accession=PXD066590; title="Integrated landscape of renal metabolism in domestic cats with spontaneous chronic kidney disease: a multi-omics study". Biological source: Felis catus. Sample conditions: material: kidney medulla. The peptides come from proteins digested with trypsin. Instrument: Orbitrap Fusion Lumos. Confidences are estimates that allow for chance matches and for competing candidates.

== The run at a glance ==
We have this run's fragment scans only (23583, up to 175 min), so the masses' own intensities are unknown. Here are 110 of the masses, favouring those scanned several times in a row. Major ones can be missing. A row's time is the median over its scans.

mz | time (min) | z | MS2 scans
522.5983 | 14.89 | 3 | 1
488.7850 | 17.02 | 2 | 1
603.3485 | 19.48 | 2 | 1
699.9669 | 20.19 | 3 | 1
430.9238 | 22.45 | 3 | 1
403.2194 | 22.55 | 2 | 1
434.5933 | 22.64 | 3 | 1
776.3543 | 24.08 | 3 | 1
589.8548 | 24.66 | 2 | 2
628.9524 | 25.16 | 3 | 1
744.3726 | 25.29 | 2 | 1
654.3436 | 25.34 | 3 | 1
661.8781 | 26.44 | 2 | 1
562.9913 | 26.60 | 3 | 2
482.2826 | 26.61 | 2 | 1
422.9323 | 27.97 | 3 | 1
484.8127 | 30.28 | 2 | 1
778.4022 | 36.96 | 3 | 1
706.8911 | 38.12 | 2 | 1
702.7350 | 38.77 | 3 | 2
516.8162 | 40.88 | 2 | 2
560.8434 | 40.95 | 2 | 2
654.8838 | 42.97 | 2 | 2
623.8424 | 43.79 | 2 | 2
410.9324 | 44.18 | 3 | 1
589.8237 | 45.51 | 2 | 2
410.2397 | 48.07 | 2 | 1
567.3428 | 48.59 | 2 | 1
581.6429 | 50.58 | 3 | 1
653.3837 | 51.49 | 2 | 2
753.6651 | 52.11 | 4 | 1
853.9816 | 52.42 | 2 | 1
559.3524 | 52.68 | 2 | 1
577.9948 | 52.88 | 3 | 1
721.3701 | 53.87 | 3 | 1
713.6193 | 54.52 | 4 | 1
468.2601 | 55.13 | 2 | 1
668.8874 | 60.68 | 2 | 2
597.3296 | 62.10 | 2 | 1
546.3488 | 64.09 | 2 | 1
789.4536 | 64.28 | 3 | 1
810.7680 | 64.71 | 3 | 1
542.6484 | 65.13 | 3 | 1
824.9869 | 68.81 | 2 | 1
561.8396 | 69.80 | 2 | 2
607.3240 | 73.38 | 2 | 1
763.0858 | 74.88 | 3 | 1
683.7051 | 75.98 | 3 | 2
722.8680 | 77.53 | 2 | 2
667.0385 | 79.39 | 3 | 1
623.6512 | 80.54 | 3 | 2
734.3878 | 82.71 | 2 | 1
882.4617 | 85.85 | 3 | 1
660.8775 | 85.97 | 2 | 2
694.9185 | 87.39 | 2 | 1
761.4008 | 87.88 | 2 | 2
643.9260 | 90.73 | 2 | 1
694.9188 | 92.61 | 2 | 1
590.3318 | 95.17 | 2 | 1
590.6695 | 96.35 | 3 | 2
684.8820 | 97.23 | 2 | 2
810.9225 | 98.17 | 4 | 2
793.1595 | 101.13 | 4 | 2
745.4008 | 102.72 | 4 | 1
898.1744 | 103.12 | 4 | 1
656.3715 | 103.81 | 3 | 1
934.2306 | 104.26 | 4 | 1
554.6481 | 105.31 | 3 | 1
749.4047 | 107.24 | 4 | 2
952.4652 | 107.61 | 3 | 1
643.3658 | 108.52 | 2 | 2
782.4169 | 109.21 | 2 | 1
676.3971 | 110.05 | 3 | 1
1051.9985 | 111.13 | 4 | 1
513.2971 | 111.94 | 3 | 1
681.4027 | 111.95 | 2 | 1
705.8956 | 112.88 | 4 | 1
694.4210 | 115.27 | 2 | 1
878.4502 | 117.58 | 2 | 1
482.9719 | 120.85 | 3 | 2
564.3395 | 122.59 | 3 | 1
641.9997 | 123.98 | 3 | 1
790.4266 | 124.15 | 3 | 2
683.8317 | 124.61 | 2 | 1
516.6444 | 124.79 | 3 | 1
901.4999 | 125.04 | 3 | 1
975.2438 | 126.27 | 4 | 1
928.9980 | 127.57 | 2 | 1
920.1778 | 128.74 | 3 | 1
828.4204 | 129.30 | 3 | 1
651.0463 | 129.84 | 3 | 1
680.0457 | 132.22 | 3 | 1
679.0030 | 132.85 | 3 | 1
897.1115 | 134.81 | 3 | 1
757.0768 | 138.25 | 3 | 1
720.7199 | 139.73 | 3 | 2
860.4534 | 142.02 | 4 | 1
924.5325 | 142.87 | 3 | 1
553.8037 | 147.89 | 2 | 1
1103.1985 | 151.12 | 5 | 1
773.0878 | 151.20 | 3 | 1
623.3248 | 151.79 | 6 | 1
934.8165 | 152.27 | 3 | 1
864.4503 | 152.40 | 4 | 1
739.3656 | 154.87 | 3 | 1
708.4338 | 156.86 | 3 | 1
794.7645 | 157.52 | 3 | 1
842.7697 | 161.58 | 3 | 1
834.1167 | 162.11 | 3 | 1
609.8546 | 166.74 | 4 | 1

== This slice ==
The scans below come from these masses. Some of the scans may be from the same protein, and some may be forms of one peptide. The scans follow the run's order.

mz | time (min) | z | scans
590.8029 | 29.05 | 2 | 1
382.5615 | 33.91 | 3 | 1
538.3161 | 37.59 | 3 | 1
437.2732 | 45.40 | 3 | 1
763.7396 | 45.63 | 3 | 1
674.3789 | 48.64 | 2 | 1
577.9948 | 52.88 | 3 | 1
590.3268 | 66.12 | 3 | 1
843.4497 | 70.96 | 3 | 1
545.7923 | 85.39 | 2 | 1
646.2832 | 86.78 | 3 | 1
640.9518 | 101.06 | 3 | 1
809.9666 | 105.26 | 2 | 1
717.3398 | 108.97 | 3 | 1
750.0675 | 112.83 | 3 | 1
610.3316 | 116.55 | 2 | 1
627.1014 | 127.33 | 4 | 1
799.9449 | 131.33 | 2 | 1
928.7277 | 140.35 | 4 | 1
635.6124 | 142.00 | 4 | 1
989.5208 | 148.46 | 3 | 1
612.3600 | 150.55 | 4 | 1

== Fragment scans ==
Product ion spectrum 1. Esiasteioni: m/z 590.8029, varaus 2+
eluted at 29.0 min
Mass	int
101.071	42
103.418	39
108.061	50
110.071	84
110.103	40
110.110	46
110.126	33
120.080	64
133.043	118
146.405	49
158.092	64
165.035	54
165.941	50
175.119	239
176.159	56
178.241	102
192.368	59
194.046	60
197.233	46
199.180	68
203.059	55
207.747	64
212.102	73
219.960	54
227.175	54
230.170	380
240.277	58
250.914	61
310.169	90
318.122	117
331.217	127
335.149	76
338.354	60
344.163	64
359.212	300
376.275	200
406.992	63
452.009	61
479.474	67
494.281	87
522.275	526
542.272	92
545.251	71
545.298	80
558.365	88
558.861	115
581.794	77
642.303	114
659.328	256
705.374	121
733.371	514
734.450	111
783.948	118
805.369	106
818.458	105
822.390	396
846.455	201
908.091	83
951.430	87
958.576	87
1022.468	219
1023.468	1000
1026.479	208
Fragment matches: y1 +R at 175.119, y2 +C[Carbamidomethyl] at 335.149, y5 +PNL at 659.328, y6 +Y at 822.390, b1 +[TMT6plex]-E at 359.212, b2 +Y at 522.275, b4 +PN at 733.371, b5 +L at 846.455, y1-NH3 at 158.092, y2-NH3 at 318.122, y4-NH3 at 545.251, y5-NH3 at 642.303, y6-NH3 at 805.369, a1 at 331.217, a2 at 494.281, a4 at 705.374, a5 at 818.458, prec-H2O^2+ at 581.794, immonium C(cam) at 133.043, cleaved tag at 230.170
Best match: [TMT6plex]-EYPNLC[Carbamidomethyl]R
Reliability: highly likely, 95%

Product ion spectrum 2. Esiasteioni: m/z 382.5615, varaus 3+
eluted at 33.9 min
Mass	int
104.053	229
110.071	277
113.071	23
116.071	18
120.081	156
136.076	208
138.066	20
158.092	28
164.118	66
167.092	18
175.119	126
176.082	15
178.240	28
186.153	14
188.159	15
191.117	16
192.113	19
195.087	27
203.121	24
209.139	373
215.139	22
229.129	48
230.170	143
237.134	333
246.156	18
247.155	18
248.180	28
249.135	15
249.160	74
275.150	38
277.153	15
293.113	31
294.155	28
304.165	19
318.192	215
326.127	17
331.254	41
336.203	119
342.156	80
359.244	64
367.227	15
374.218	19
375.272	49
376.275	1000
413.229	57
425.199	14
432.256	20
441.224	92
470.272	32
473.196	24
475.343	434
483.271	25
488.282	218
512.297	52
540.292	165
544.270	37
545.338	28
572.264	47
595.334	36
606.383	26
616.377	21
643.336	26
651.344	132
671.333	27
Fragment matches: y1 +K[TMT6plex] at 376.275, y2 +V at 475.343, y3 +M at 606.383, b2 +HV at 237.134, b3 +V at 336.203, b4 +F at 483.271, b5 +G at 540.292, b6 +M at 671.333, b3-H2O at 318.192, a2 at 209.139, a5 at 512.297, a6 at 643.336, int. VFG at 304.165, immonium M at 104.053, immonium H at 110.071, immonium F at 120.081, cleaved tag at 230.170
Best match: HVVFGMVK[TMT6plex]
Reliability: almost certain, 99%

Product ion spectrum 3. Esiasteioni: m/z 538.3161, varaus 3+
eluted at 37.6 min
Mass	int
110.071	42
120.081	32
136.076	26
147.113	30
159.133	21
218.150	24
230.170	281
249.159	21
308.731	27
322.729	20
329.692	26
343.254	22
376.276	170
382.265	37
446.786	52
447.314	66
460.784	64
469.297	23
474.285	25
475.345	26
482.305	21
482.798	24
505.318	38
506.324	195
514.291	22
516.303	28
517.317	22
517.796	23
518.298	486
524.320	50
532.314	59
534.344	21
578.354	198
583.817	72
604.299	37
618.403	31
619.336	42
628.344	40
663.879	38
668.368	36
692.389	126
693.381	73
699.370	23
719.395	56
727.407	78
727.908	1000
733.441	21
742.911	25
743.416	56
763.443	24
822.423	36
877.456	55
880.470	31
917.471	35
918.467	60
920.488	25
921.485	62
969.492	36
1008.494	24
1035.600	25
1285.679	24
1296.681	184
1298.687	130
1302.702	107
Fragment matches: y1 +K[TMT6plex] at 376.276, y2 +A at 447.314, y3 +M at 578.354, y4 +D at 693.381, y5 +E at 822.423, y6 +F at 969.492, y7^2+ +K[TMT6plex] at 663.879, b2^2+ +[TMT6plex]-GK[TMT6plex] at 322.729, b4^2+ +FE at 460.784, b5^2+ +D at 518.298, b6^2+ +M at 583.817, b7^2+ +A at 619.336, prec-H2O^3+ at 532.314, immonium F at 120.081, cleaved tag at 230.170
Best match: [TMT6plex]-GK[TMT6plex]FEDMAK[TMT6plex]
Reliability: almost certain, 99%

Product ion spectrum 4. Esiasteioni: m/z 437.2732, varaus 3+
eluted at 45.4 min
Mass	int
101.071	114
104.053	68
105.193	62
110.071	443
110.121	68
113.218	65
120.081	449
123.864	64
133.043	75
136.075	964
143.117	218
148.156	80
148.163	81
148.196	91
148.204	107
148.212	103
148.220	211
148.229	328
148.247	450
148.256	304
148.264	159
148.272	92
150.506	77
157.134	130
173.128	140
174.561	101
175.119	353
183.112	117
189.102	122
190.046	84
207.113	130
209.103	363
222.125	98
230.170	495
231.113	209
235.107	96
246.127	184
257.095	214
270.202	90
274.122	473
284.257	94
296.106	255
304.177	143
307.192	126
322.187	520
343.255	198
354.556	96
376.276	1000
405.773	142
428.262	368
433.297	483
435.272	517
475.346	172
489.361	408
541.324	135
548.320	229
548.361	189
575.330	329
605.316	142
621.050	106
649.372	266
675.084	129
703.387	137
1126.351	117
Fragment matches: y1 +K[TMT6plex] at 376.276, y2 +G at 433.297, y3 +D at 548.320, y4 +T at 649.372, b2 +HA at 209.103, b3 +I at 322.187, b4 +I at 435.272, b5 +L at 548.361, b3-H2O at 304.177, immonium H at 110.071, cleaved tag at 230.170
Best match: HAIILLTDGK[TMT6plex]
Reliability: almost certain, 99%

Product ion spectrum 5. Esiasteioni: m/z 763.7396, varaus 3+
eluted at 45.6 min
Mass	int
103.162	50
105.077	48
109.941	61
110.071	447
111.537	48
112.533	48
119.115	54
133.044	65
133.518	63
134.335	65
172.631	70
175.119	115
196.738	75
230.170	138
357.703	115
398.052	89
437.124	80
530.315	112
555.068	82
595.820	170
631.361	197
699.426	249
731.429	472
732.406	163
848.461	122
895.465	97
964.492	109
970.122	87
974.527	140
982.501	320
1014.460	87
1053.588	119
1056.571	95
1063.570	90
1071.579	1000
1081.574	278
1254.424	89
Fragment matches: y1 +R at 175.119, y9 at 974.527, y10 +P at 1071.579, b4 at 530.315, b5 +T at 631.361, b6 +T at 732.406, b7 +Y at 895.465, b8 +S at 982.501, b9 +V at 1081.574, y11-H2O^2+ at 595.820, b8-H2O at 964.492, b9-H2O at 1063.570, immonium H at 110.071, cleaved tag at 230.170
Best match: [TMT6plex]-GSGVTTYSVHPGTVNSELVR
Reliability: highly likely, 90%

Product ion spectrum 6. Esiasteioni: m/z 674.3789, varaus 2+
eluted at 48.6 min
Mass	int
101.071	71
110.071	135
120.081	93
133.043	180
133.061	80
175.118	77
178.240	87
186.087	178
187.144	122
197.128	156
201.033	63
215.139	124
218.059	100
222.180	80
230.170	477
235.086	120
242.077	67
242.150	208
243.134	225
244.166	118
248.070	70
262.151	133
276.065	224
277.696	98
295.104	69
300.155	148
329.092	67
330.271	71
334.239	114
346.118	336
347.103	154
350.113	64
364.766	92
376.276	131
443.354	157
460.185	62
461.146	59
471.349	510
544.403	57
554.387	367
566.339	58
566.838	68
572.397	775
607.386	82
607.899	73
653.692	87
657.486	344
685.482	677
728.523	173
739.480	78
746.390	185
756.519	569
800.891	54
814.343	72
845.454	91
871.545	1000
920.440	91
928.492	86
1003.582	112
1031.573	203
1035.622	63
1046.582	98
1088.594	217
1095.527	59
Fragment matches: b2 +K[TMT6plex]I at 471.349, b3 +T at 572.397, b4 +I at 685.482, b5 +A at 756.519, b6 +D at 871.545, b7 +C[Carbamidomethyl] at 1031.573, b8 +G at 1088.594, y2-H2O at 242.150, y2-NH3 at 243.134, y3-NH3 at 300.155, y4-NH3 at 460.185, b3-H2O at 554.387, a1 at 330.271, a2 at 443.354, a3 at 544.403, a4 at 657.486, a5 at 728.523, a7 at 1003.582, int. GQ at 186.087, int. IT-CO at 187.144, int. IT-H2O at 197.128, int. IT at 215.139, int. C[Carbamidomethyl]G at 218.059, int. DC[Carbamidomethyl]-CO at 248.070, int. DC[Carbamidomethyl] at 276.065, int. C[Carbamidomethyl]GQ at 346.118, int. ADC[Carbamidomethyl] at 347.103, int. DC[Carbamidomethyl]GQ at 461.146, immonium Q at 101.071, immonium C(cam) at 133.043, cleaved tag at 230.170
Best match: K[TMT6plex]ITIADC[Carbamidomethyl]GQI
Reliability: highly likely, 90%

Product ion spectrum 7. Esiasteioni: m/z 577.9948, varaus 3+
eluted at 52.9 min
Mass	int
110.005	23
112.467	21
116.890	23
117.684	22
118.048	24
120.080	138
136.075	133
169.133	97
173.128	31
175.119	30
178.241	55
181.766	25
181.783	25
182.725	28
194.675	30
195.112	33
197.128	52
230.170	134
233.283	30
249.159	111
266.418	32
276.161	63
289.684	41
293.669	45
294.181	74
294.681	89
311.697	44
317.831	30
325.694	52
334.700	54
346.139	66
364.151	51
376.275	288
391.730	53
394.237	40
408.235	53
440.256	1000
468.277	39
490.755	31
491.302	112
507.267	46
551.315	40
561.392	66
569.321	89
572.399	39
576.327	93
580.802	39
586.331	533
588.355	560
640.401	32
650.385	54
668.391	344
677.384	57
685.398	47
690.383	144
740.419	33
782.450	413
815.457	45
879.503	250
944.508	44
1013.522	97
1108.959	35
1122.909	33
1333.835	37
Fragment matches: y1 +K[TMT6plex] at 376.275, y2 +D at 491.302, y3 +P at 588.355, y3^2+ at 294.681, b2 +[TMT6plex]-HT at 468.277, b3 +T at 569.321, b4 +V at 668.391, b4^2+ at 334.700, b5 +F at 815.457, b5^2+ at 408.235, b6 +E at 944.508, b3-H2O at 551.315, b3-H2O^2+ at 276.161, b4-H2O at 650.385, b4-H2O^2+ at 325.694, b7-H2O at 1013.522, b7-H2O^2+ at 507.267, a4 at 640.401, int. FES-H2O at 346.139, int. FES at 364.151, immonium F at 120.080, cleaved tag at 230.170
Best match: [TMT6plex]-HTTVFESLPDK[TMT6plex]
Reliability: almost certain, 99%

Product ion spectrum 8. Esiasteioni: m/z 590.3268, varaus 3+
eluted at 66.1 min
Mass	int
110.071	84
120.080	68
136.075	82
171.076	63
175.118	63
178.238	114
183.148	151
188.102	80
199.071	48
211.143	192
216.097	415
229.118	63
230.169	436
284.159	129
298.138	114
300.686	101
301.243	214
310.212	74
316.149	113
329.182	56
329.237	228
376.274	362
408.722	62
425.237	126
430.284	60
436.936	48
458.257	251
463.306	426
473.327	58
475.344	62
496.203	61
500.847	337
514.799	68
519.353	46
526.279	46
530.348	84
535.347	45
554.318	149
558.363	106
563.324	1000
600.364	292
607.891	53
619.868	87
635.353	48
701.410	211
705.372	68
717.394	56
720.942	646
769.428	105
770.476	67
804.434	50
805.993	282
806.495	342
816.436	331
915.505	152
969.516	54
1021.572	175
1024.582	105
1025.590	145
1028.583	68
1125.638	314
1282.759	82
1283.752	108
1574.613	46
Fragment matches: no assignments
Best match: no peptide assigned

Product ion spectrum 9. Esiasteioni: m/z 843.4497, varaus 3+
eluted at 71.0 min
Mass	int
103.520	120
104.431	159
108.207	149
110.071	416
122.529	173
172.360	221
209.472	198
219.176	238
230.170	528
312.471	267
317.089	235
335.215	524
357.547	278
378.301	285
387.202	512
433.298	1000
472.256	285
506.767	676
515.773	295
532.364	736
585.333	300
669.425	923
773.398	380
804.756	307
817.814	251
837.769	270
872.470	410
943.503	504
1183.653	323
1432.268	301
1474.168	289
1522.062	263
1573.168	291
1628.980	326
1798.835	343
Fragment matches: y2 +GK[TMT6plex] at 433.298, y3 +V at 532.364, y4 +H at 669.425, y4^2+ at 335.215, y10 at 1183.653, b3 +[TMT6plex]-HAF at 585.333, b5 +MG at 773.398, b5^2+ at 387.202, b6 +V at 872.470, b7 +A at 943.503, b7^2+ at 472.256, b8^2+ +S at 515.773, b8-H2O^2+ at 506.767, prec-NH3^3+ at 837.769, immonium H at 110.071, cleaved tag at 230.170
Best match: [TMT6plex]-HAFMGVASVESASGEAVHVGK[TMT6plex]
Reliability: highly likely, 90%

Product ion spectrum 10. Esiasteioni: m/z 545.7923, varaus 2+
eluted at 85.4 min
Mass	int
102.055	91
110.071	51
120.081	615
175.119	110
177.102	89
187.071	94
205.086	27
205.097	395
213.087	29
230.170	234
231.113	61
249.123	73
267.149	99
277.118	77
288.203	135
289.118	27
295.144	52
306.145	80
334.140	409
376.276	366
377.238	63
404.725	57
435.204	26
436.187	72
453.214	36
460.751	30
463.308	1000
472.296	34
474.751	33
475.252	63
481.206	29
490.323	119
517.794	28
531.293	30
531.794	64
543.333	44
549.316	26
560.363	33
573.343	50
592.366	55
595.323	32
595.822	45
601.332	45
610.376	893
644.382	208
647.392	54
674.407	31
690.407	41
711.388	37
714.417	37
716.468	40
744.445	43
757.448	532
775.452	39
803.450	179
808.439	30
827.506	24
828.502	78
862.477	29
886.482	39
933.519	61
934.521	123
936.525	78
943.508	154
Fragment matches: y1 +K[TMT6plex] at 376.276, y2 +S at 463.308, y3 +F at 610.376, y4 +F at 757.448, y5 +E at 886.482, y6 +G at 943.508, b2 +FG at 205.097, b3 +E at 334.140, b4 +F at 481.206, y3-H2O at 592.366, a2 at 177.102, a3 at 306.145, a4 at 453.214, int. GE at 187.071, int. EF-CO at 249.123, int. FF-CO at 267.149, int. EF at 277.118, int. FF at 295.144, immonium E at 102.055, immonium F at 120.081, cleaved tag at 230.170
Best match: FGEFFSK[TMT6plex]
Reliability: almost certain, 99%

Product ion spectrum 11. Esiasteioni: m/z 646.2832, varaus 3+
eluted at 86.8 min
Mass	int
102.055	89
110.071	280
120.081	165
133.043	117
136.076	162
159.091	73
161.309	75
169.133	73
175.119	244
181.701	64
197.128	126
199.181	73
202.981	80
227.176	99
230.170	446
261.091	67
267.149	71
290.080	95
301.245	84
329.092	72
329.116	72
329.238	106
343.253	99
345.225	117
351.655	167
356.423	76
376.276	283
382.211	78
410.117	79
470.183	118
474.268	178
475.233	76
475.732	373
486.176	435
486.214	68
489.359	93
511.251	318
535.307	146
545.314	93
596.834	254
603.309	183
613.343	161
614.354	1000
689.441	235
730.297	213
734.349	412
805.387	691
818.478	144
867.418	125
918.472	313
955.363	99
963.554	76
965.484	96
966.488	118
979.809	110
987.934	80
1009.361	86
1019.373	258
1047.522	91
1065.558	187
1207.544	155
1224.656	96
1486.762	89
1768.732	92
Fragment matches: y1 +R at 175.119, y3 +AV at 345.225, y4 +E at 474.268, y5 +E at 603.309, y6 +M at 734.349, y7 +A at 805.387, y8 +I at 918.472, y9 +E at 1047.522, y10 +C[Carbamidomethyl] at 1207.544, b4 at 486.176, b6 +PF at 730.297, b8 +C[Carbamidomethyl]E at 1019.373, immonium E at 102.055, immonium H at 110.071, immonium F at 120.081, immonium C(cam) at 133.043
Best match: HSM[Oxidation]NPFC[Carbamidomethyl]EIAMEEAVR
Reliability: almost certain, 98%

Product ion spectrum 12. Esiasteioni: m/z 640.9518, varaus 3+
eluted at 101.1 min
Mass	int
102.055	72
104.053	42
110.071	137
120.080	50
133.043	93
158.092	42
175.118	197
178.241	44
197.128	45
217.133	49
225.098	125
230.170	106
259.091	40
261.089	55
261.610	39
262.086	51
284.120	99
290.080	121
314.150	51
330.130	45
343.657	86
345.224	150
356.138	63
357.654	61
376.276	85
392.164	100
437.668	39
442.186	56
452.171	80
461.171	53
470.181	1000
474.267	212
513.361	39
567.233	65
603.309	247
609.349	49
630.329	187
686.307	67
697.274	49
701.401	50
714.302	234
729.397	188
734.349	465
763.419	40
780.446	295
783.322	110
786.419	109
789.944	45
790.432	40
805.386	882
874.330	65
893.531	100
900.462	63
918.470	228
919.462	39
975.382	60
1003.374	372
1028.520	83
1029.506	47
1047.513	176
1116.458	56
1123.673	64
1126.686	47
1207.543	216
Compared with scan 11, the neutral mass is about 15.99 Da lighter. The peaks in common include that scan's y3, y4, y5, y6, y7, y8, y9 and y10. Moved by the same mass: that scan's b4 to 470.181, b6 to 714.302, b8 to 1003.374.
Fragment matches: y1 +R at 175.118, y3 +AV at 345.224, y4 +E at 474.267, y5 +E at 603.309, y6 +M at 734.349, y7 +A at 805.386, y8 +I at 918.470, y9 +E at 1047.513, y10 +C[Carbamidomethyl] at 1207.543, b2 +HS at 225.098, b3 +M at 356.138, b4 +N at 470.181, b5 +P at 567.233, b5^2+ at 284.120, b6 +F at 714.302, b6^2+ at 357.654, b7 +C[Carbamidomethyl] at 874.330, b7^2+ at 437.668, b8 +E at 1003.374, b9 +I at 1116.458, y1-NH3 at 158.092, y8-H2O at 900.462, y9-H2O at 1029.506, b4-H2O at 452.171, b6-NH3 at 697.274, a4 at 442.186, a6 at 686.307, a8 at 975.382, int. EE at 259.091, int. ME at 261.089, int. C[Carbamidomethyl]E-CO at 262.086, int. C[Carbamidomethyl]E at 290.080, int. EEA at 330.130, int. AMEE at 461.171, immonium E at 102.055, immonium M at 104.053, immonium H at 110.071, immonium F at 120.080, immonium C(cam) at 133.043
Best match: HSMNPFC[Carbamidomethyl]EIAMEEAVR
Reliability: almost certain, 99%

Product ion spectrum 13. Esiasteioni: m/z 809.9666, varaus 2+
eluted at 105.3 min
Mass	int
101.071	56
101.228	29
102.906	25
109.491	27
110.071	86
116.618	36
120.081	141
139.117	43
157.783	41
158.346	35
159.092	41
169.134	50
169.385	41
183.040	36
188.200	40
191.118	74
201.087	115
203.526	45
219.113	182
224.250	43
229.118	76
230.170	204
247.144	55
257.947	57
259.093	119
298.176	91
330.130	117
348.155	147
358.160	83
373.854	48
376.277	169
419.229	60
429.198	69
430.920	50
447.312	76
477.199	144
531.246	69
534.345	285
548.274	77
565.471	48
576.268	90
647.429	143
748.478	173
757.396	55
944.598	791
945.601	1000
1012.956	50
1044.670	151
Fragment matches: y1 +K[TMT6plex] at 376.277, y2 +A at 447.312, y3 +S at 534.345, y4 +I at 647.429, y5 +T at 748.478, y7 +PV at 944.598, b2 +FA at 219.113, b3 +E at 348.155, b4 +E at 477.199, b5 +V at 576.268, a2 at 191.118, a5 at 548.274, int. AE at 201.087, int. EV at 229.118, int. EE at 259.093, int. PVT at 298.176, int. AEE at 330.130, int. EEV at 358.160, int. AEEV at 429.198, immonium F at 120.081, cleaved tag at 230.170
Best match: FAEEVVPVTISAK[TMT6plex]
Reliability: almost certain, 99%

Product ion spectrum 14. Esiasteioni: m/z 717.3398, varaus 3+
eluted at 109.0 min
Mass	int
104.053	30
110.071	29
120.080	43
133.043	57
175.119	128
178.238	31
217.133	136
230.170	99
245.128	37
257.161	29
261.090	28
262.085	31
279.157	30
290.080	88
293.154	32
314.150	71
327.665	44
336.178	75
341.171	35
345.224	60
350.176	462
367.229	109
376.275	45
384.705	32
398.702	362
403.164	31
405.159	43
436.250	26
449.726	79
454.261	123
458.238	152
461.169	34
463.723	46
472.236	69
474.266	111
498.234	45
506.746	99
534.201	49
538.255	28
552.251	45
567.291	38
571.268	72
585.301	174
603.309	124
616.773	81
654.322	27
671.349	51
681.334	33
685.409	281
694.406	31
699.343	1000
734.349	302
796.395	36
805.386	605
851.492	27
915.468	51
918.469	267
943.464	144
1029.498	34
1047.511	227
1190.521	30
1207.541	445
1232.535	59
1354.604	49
Compared with scan 12, the neutral mass is about 229.16 Da heavier. Recurring here: that scan's y3, y4, y5, y6, y7, y8, y9 and y10. Shifted by that mass, divided by the ion's charge: that scan's b2 to 454.261, b3 to 585.301, b4 to 699.343, b5 to 796.395, b5^2+ to 398.702.
Fragment matches: y1 +R at 175.119, y3 +AV at 345.224, y4 +E at 474.266, y5 +E at 603.309, y6 +M at 734.349, y7 +A at 805.386, y8 +I at 918.469, y9 +E at 1047.511, y10 +C[Carbamidomethyl] at 1207.541, y11 +F at 1354.604, b1 +[TMT6plex]-H at 367.229, b2 +S at 454.261, b3 +M at 585.301, b3^2+ at 293.154, b4 +N at 699.343, b4^2+ at 350.176, b5 +P at 796.395, b5^2+ at 398.702, b6 +F at 943.464, b6^2+ at 472.236, b7^2+ +C[Carbamidomethyl] at 552.251, b8 +E at 1232.535, b8^2+ at 616.773, y2-NH3 at 257.161, y9-H2O at 1029.498, y10-NH3 at 1190.521, b2-H2O at 436.250, b3-H2O at 567.291, b4-H2O at 681.334, b4-H2O^2+ at 341.171, b6-NH3^2+ at 463.723, a4 at 671.349, a6 at 915.468, int. PF-CO at 217.133, int. PF at 245.128, int. ME at 261.090, int. C[Carbamidomethyl]E-CO at 262.085, int. C[Carbamidomethyl]E at 290.080, int. C[Carbamidomethyl]EI at 403.164, int. PFC[Carbamidomethyl] at 405.159, int. AMEE at 461.169, int. PFC[Carbamidomethyl]E at 534.201, immonium M at 104.053, immonium H at 110.071, immonium F at 120.080, immonium C(cam) at 133.043, cleaved tag at 230.170
Best match: [TMT6plex]-HSMNPFC[Carbamidomethyl]EIAMEEAVR
Reliability: almost certain, 99%

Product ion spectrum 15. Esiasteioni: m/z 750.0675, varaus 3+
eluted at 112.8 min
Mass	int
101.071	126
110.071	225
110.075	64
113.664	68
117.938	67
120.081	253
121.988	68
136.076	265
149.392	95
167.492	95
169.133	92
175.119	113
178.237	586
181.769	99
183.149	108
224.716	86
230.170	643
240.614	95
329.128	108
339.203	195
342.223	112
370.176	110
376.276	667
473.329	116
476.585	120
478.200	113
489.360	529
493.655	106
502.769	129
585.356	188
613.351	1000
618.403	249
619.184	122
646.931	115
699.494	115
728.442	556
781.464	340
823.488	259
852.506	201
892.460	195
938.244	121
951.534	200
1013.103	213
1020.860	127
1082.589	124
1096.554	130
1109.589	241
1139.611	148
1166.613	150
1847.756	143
Fragment matches: y1 +K[TMT6plex] at 376.276, y2 +I at 489.360, y3 +E at 618.403, y4 +Y at 781.464, y5 +A at 852.506, y7 +PC[Carbamidomethyl] at 1109.589, y8 +G at 1166.613, b4 at 613.351, b6 +PL at 823.488, b8 +QM at 1082.589, b9 +G at 1139.611, a4 at 585.356, int. PC[Carbamidomethyl]A at 329.128, int. QPL at 339.203, immonium Q at 101.071, immonium Y at 136.076, cleaved tag at 230.170
Best match: [TMT6plex]-TGPQPLQMGPC[Carbamidomethyl]AYEIK[TMT6plex]
Reliability: almost certain, 99%

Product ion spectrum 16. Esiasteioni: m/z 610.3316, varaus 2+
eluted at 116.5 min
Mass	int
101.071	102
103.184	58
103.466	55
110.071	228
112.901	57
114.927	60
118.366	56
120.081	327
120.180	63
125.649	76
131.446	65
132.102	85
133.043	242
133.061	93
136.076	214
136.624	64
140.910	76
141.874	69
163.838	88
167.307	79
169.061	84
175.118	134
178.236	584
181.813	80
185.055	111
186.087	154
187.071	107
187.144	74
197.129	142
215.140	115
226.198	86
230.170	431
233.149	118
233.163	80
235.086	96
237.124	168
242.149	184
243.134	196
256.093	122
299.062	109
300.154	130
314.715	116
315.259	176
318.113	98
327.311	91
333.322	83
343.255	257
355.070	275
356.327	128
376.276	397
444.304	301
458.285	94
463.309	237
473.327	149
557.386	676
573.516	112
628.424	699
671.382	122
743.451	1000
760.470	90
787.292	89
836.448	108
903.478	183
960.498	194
Relative to scan 6, the neutral mass is about 128.09 Da lighter. Shifted by that mass: that scan's b2 to 343.255 (b1 here), b3 to 444.304 (b2 here), b4 to 557.386 (b3 here), b5 to 628.424 (b4 here), b6 to 743.451 (b5 here).
Fragment matches: y1 +I at 132.102, b1 +[TMT6plex]-I at 343.255, b2 +T at 444.304, b3 +I at 557.386, b4 +A at 628.424, b5 +D at 743.451, b6 +C[Carbamidomethyl] at 903.478, b7 +G at 960.498, y2-H2O at 242.149, y2-NH3 at 243.134, y3-NH3 at 300.154, a1 at 315.259, immonium Q at 101.071, immonium C(cam) at 133.043, cleaved tag at 230.170
Best match: [TMT6plex]-ITIADC[Carbamidomethyl]GQI
Reliability: almost certain, 99%

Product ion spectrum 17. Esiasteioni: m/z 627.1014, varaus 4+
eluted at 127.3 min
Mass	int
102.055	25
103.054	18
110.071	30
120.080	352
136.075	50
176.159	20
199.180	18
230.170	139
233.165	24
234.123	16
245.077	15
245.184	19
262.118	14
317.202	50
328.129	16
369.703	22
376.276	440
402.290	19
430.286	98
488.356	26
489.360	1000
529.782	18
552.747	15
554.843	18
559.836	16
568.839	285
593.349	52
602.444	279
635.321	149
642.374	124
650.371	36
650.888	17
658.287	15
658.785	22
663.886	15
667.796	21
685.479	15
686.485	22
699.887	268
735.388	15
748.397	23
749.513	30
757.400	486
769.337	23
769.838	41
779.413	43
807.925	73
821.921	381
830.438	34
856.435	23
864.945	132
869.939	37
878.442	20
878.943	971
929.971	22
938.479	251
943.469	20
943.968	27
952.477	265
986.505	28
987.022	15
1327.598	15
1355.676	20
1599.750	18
Fragment matches: y1 +K[TMT6plex] at 376.276, y2 +L at 489.360, y2^2+ at 245.184, y3 +I at 602.444, y4 +F at 749.513, b1 +[TMT6plex]-S at 317.202, b2 +I at 430.286, b3 +Y at 593.349, b4 +G at 650.371, b5 +E at 779.413, b6^2+ +K[TMT6plex] at 568.839, b7^2+ +F at 642.374, b8^2+ +D at 699.887, b9^2+ +D at 757.400, b10^2+ +E at 821.921, b11^2+ +N at 878.943, b12^2+ +F at 952.477, b6-H2O^2+ at 559.836, b9-H2O^2+ at 748.397, b11-H2O^2+ at 869.939, b12-H2O^2+ at 943.469, b12-NH3^2+ at 943.968, a2 at 402.290, int. NF-CO at 234.123, int. DE at 245.077, int. NF at 262.118, int. K[TMT6plex]FDD at 735.388, immonium E at 102.055, immonium F at 120.080, immonium Y at 136.075, cleaved tag at 230.170
Best match: [TMT6plex]-SIYGEK[TMT6plex]FDDENFILK[TMT6plex]
Reliability: almost certain, 99%

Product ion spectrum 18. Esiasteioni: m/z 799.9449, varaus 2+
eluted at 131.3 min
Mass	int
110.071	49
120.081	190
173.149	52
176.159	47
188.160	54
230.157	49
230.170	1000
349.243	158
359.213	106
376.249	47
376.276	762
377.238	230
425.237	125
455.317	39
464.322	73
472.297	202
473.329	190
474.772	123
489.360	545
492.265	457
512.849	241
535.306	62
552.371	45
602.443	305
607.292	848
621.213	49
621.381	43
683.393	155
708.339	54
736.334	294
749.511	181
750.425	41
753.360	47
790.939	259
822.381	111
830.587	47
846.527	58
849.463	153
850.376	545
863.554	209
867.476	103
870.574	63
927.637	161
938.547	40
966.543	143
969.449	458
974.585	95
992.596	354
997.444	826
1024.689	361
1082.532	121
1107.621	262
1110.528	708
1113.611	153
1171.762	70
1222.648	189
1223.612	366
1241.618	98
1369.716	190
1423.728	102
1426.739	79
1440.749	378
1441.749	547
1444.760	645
Against scan 17, this peptide measures about 906.50 Da lighter. Shared peaks include scan 17's y1, y2, y3 and y4.
Fragment matches: y1 +K[TMT6plex] at 376.276, y2 +L at 489.360, y3 +I at 602.443, y4 +F at 749.511, y5 +N at 863.554, y6 +E at 992.596, y7 +D at 1107.621, y8 +D at 1222.648, b1 +[TMT6plex]-F at 377.238, b2 +D at 492.265, b3 +D at 607.292, b4 +E at 736.334, b5 +N at 850.376, b6 +F at 997.444, b7 +I at 1110.528, b8 +L at 1223.612, y5-NH3 at 846.527, y6-H2O at 974.585, a1 at 349.243, a4 at 708.339, a5 at 822.381, a6 at 969.449, a7 at 1082.532, prec-H2O^2+ at 790.939, immonium F at 120.081, cleaved tag at 230.170
Best match: [TMT6plex]-FDDENFILK[TMT6plex]
Reliability: almost certain, 99%

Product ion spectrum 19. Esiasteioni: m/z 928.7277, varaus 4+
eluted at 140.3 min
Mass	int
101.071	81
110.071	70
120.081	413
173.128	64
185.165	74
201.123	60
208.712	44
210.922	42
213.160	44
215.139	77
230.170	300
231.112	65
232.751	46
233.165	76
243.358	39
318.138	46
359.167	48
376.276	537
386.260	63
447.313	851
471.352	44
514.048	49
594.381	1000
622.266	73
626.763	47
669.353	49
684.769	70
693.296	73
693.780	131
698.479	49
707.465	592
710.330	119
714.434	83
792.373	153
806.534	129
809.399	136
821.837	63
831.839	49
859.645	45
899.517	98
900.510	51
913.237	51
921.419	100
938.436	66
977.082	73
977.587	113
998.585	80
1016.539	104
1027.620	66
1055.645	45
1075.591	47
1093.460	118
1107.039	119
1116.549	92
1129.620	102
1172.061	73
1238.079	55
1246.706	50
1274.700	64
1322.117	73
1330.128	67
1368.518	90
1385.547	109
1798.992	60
Fragment matches: y1 +K[TMT6plex] at 376.276, y2 +A at 447.313, y3 +F at 594.381, y4 +L at 707.465, y5 +V at 806.534, y13^2+ at 977.082, b6 at 710.330, b7 +V at 809.399, b8 +E at 938.436, b12 at 1385.547, b5-NH3 at 622.266, b6-NH3 at 693.296, b7-NH3 at 792.373, b8-NH3 at 921.419, b10-NH3 at 1093.460, b11-H2O^2+ at 626.763, b12-NH3 at 1368.518, b12-NH3^2+ at 684.769, b14-H2O^2+ at 821.837, b17-NH3^2+ at 1107.039, a1 at 101.071, int. TV-CO at 173.128, int. VL-CO at 185.165, int. TV at 201.123, int. VL at 213.160, int. LK[TMT6plex] at 471.352, int. QVLK[TMT6plex] at 698.479, int. LK[TMT6plex]QD at 714.434, immonium H at 110.071, immonium F at 120.081, cleaved tag at 230.170, y13^2+ isotope at 977.587
Best match: QLMEHAVEGDC[Carbamidomethyl]DFQVLK[TMT6plex]QDGQFTVLFAK[TMT6plex]
Reliability: highly likely, 90%

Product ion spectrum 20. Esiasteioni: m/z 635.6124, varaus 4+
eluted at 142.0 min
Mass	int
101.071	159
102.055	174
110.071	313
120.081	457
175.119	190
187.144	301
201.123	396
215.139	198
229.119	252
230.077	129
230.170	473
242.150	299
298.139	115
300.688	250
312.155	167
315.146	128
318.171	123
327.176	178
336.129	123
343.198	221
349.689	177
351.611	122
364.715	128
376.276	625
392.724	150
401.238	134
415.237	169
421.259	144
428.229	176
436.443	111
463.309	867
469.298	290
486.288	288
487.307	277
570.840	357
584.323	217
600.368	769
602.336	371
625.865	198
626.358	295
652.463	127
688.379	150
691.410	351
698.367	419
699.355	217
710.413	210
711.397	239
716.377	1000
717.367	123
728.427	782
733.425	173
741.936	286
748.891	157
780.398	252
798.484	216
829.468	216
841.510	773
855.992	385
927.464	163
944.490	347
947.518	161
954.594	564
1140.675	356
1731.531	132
Fragment matches: y1 +K[TMT6plex] at 376.276, y2 +S at 463.309, y3 +H at 600.368, y3^2+ at 300.688, y4 +Q at 728.427, y4^2+ at 364.715, y5 +I at 841.510, y5^2+ at 421.259, y6 +L at 954.594, y7 +W at 1140.675, y7^2+ at 570.840, y9^2+ +LQ at 691.410, y10^2+ +T at 741.936, y11^2+ +I at 798.484, y12^2+ +D at 855.992, b2 +EK[TMT6plex] at 487.307, b3 +D at 602.336, b4 +N at 716.377, b5 +I at 829.468, b5^2+ at 415.237, b6 +D at 944.490, y4-H2O at 710.413, y4-NH3 at 711.397, y8-H2O^2+ at 625.865, y8-NH3^2+ at 626.358, y10-NH3^2+ at 733.425, b2-H2O at 469.298, b3-H2O at 584.323, b4-H2O at 698.367, b4-NH3 at 699.355, b4-H2O^2+ at 349.689, b6-NH3 at 927.464, a1 at 102.055, a4 at 688.379, int. IT-CO at 187.144, int. ID-CO at 201.123, int. IT at 215.139, int. ID at 229.119, int. DN at 230.077, int. LQ at 242.150, int. QW at 315.146, int. TLQ at 343.198, int. LQW at 428.229, immonium Q at 101.071, immonium H at 110.071, cleaved tag at 230.170
Best match: EK[TMT6plex]DNIDITLQWLIQHSK[TMT6plex]
Reliability: almost certain, 99%

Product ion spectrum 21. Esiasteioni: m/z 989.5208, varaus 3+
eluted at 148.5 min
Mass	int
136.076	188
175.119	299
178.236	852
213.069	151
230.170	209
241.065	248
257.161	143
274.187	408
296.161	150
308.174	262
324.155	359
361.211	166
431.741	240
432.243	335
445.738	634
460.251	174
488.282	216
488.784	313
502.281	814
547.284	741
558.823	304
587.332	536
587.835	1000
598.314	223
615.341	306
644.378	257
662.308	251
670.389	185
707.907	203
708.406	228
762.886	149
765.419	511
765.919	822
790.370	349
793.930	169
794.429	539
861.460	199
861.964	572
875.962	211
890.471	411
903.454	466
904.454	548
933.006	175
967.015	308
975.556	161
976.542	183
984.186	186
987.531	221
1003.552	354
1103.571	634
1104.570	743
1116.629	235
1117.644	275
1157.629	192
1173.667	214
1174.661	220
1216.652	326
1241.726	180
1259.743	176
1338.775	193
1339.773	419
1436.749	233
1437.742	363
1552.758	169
Fragment matches: y1 +R at 175.119, y2 +V at 274.187, y4 +GE at 460.251, y5 +S at 547.284, y6 +D at 662.308, y7 +Q at 790.370, y8 +L at 903.454, y10 +SL at 1103.571, y11 +L at 1216.652, y13 +GY at 1436.749, b3 +[TMT6plex]-RND at 615.341, b3^2+ at 308.174, b5 +FQ at 890.471, b5^2+ at 445.738, b6 +L at 1003.552, b6^2+ at 502.281, b7 +I at 1116.629, b7^2+ at 558.823, b8 +G at 1173.667, b8^2+ at 587.332, b10^2+ +IQ at 707.907, b11^2+ +D at 765.419, b12^2+ +G at 793.930, y2-NH3 at 257.161, b3-NH3 at 598.314, a6 at 975.556, immonium Y at 136.076, cleaved tag at 230.170, b8^2+ isotope at 587.835, b10^2+ isotope at 708.406, b11^2+ isotope at 765.919, b12^2+ isotope at 794.429, y8 isotope at 904.454, y10 isotope at 1104.570, b8 isotope at 1174.661, y13 isotope at 1437.742
Best match: [TMT6plex]-RNDFQLIGIQDGYLSLLQDSGEVR picked at isotope +1
Reliability: less likely, 30%
Could also be: [TMT6plex]-RNDFQLIGIQ[Deamidated]DGYLSLLQDSGEVR [less likely, 5%]

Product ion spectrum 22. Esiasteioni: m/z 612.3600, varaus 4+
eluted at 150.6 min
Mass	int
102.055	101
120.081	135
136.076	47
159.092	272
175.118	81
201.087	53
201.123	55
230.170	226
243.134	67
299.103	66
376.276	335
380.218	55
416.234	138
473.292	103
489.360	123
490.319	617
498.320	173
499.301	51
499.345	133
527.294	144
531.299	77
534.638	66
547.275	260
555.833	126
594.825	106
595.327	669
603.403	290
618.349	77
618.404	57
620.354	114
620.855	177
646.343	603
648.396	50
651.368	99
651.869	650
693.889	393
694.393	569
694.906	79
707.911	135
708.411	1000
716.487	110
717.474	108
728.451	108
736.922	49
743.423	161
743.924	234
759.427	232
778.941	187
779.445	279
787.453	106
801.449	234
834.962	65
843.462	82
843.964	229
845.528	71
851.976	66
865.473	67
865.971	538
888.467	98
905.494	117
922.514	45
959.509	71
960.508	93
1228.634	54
Fragment matches: y1 +K[TMT6plex] at 376.276, y2 +N at 490.319, y3 +L at 603.403, y4 +L at 716.487, y5 +E at 845.528, b3 +[TMT6plex]-SVD at 531.299, b5^2+ +GK[TMT6plex] at 473.292, b7^2+ +ED at 595.327, b8^2+ +L at 651.869, b9^2+ +I at 708.411, b10^2+ +W at 801.449, b11^2+ +E at 865.971, b12^2+ +L at 922.514, int. EL at 243.134, immonium E at 102.055, immonium W at 159.092, cleaved tag at 230.170
Best match: [TMT6plex]-SVDGK[TMT6plex]EDLIWELLNK[TMT6plex]
Reliability: almost certain, 99%
Likely interfering peptide: [TMT6plex]-ADMVIEAVFEDLNVK[TMT6plex]HR, 4+, precursor 611.84. Ions: y1 at 175.118, b2 at 416.234, b3 at 547.275, b4 at 646.343, b5 at 759.427, b6 at 888.467, b7 at 959.509

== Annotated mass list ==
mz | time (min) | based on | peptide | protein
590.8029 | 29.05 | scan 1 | [TMT6plex]-EYPNLC[Carbamidomethyl]R | LTF
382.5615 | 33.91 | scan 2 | HVVFGMVK[TMT6plex] | PPIA
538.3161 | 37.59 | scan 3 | [TMT6plex]-GK[TMT6plex]FEDMAK[TMT6plex] | HMGB1
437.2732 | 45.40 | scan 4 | HAIILLTDGK[TMT6plex] | Complement C2 (A0ABI7YSI3)
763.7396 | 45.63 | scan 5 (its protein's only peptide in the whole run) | [TMT6plex]-GSGVTTYSVHPGTVNSELVR | RDH11 (rests on one peptide)
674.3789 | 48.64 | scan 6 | K[TMT6plex]ITIADC[Carbamidomethyl]GQI | PPIA
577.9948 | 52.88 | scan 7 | [TMT6plex]-HTTVFESLPDK[TMT6plex] | LTF
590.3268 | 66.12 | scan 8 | no label | -
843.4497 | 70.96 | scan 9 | [TMT6plex]-HAFMGVASVESASGEAVHVGK[TMT6plex] | AHSG
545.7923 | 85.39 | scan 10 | FGEFFSK[TMT6plex] | LTF
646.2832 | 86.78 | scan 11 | HSM[Oxidation]NPFC[Carbamidomethyl]EIAMEEAVR | Etfb
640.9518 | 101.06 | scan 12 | HSMNPFC[Carbamidomethyl]EIAMEEAVR | Etfb
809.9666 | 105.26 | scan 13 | FAEEVVPVTISAK[TMT6plex] | ACAT1
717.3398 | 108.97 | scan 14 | [TMT6plex]-HSMNPFC[Carbamidomethyl]EIAMEEAVR | Etfb
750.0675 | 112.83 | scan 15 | [TMT6plex]-TGPQPLQMGPC[Carbamidomethyl]AYEIK[TMT6plex] | CHCHD10
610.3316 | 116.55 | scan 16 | [TMT6plex]-ITIADC[Carbamidomethyl]GQI | PPIA
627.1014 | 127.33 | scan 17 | [TMT6plex]-SIYGEK[TMT6plex]FDDENFILK[TMT6plex] | PPIA
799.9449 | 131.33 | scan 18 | [TMT6plex]-FDDENFILK[TMT6plex] | PPIA
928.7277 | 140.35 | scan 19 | QLMEHAVEGDC[Carbamidomethyl]DFQVLK[TMT6plex]QDGQFTVLFAK[TMT6plex] | AHSG
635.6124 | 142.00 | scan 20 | EK[TMT6plex]DNIDITLQWLIQHSK[TMT6plex] | ARL8B
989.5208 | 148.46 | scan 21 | [TMT6plex]-RNDFQLIGIQDGYLSLLQDSGEVR picked at isotope +1 (only a guess) | EIF5A, if the peptide is right
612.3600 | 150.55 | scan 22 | [TMT6plex]-SVDGK[TMT6plex]EDLIWELLNK[TMT6plex] | LTF

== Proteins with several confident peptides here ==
- Scans 1, 7, 10 and 22: 4 peptides of Lactotransferrin (LTF, A0ABI7ZHK1). These scans cover residues 184-190, 230-240, 278-292 and 502-508 of its 723 residues.
- Scans 2, 6, 16, 17 and 18: 5 peptides of Peptidyl-prolyl cis-trans isomerase A (PPIA, Q8HXS3). These scans cover residues 77-91, 126-133 and 155-164 of its 164 residues.
- Scans 9 and 19: 2 peptides of Alpha-2-HS-glycoprotein (AHSG, A0ABI7YYG7). These scans cover residues 104-131 and 312-332 of its 361 residues.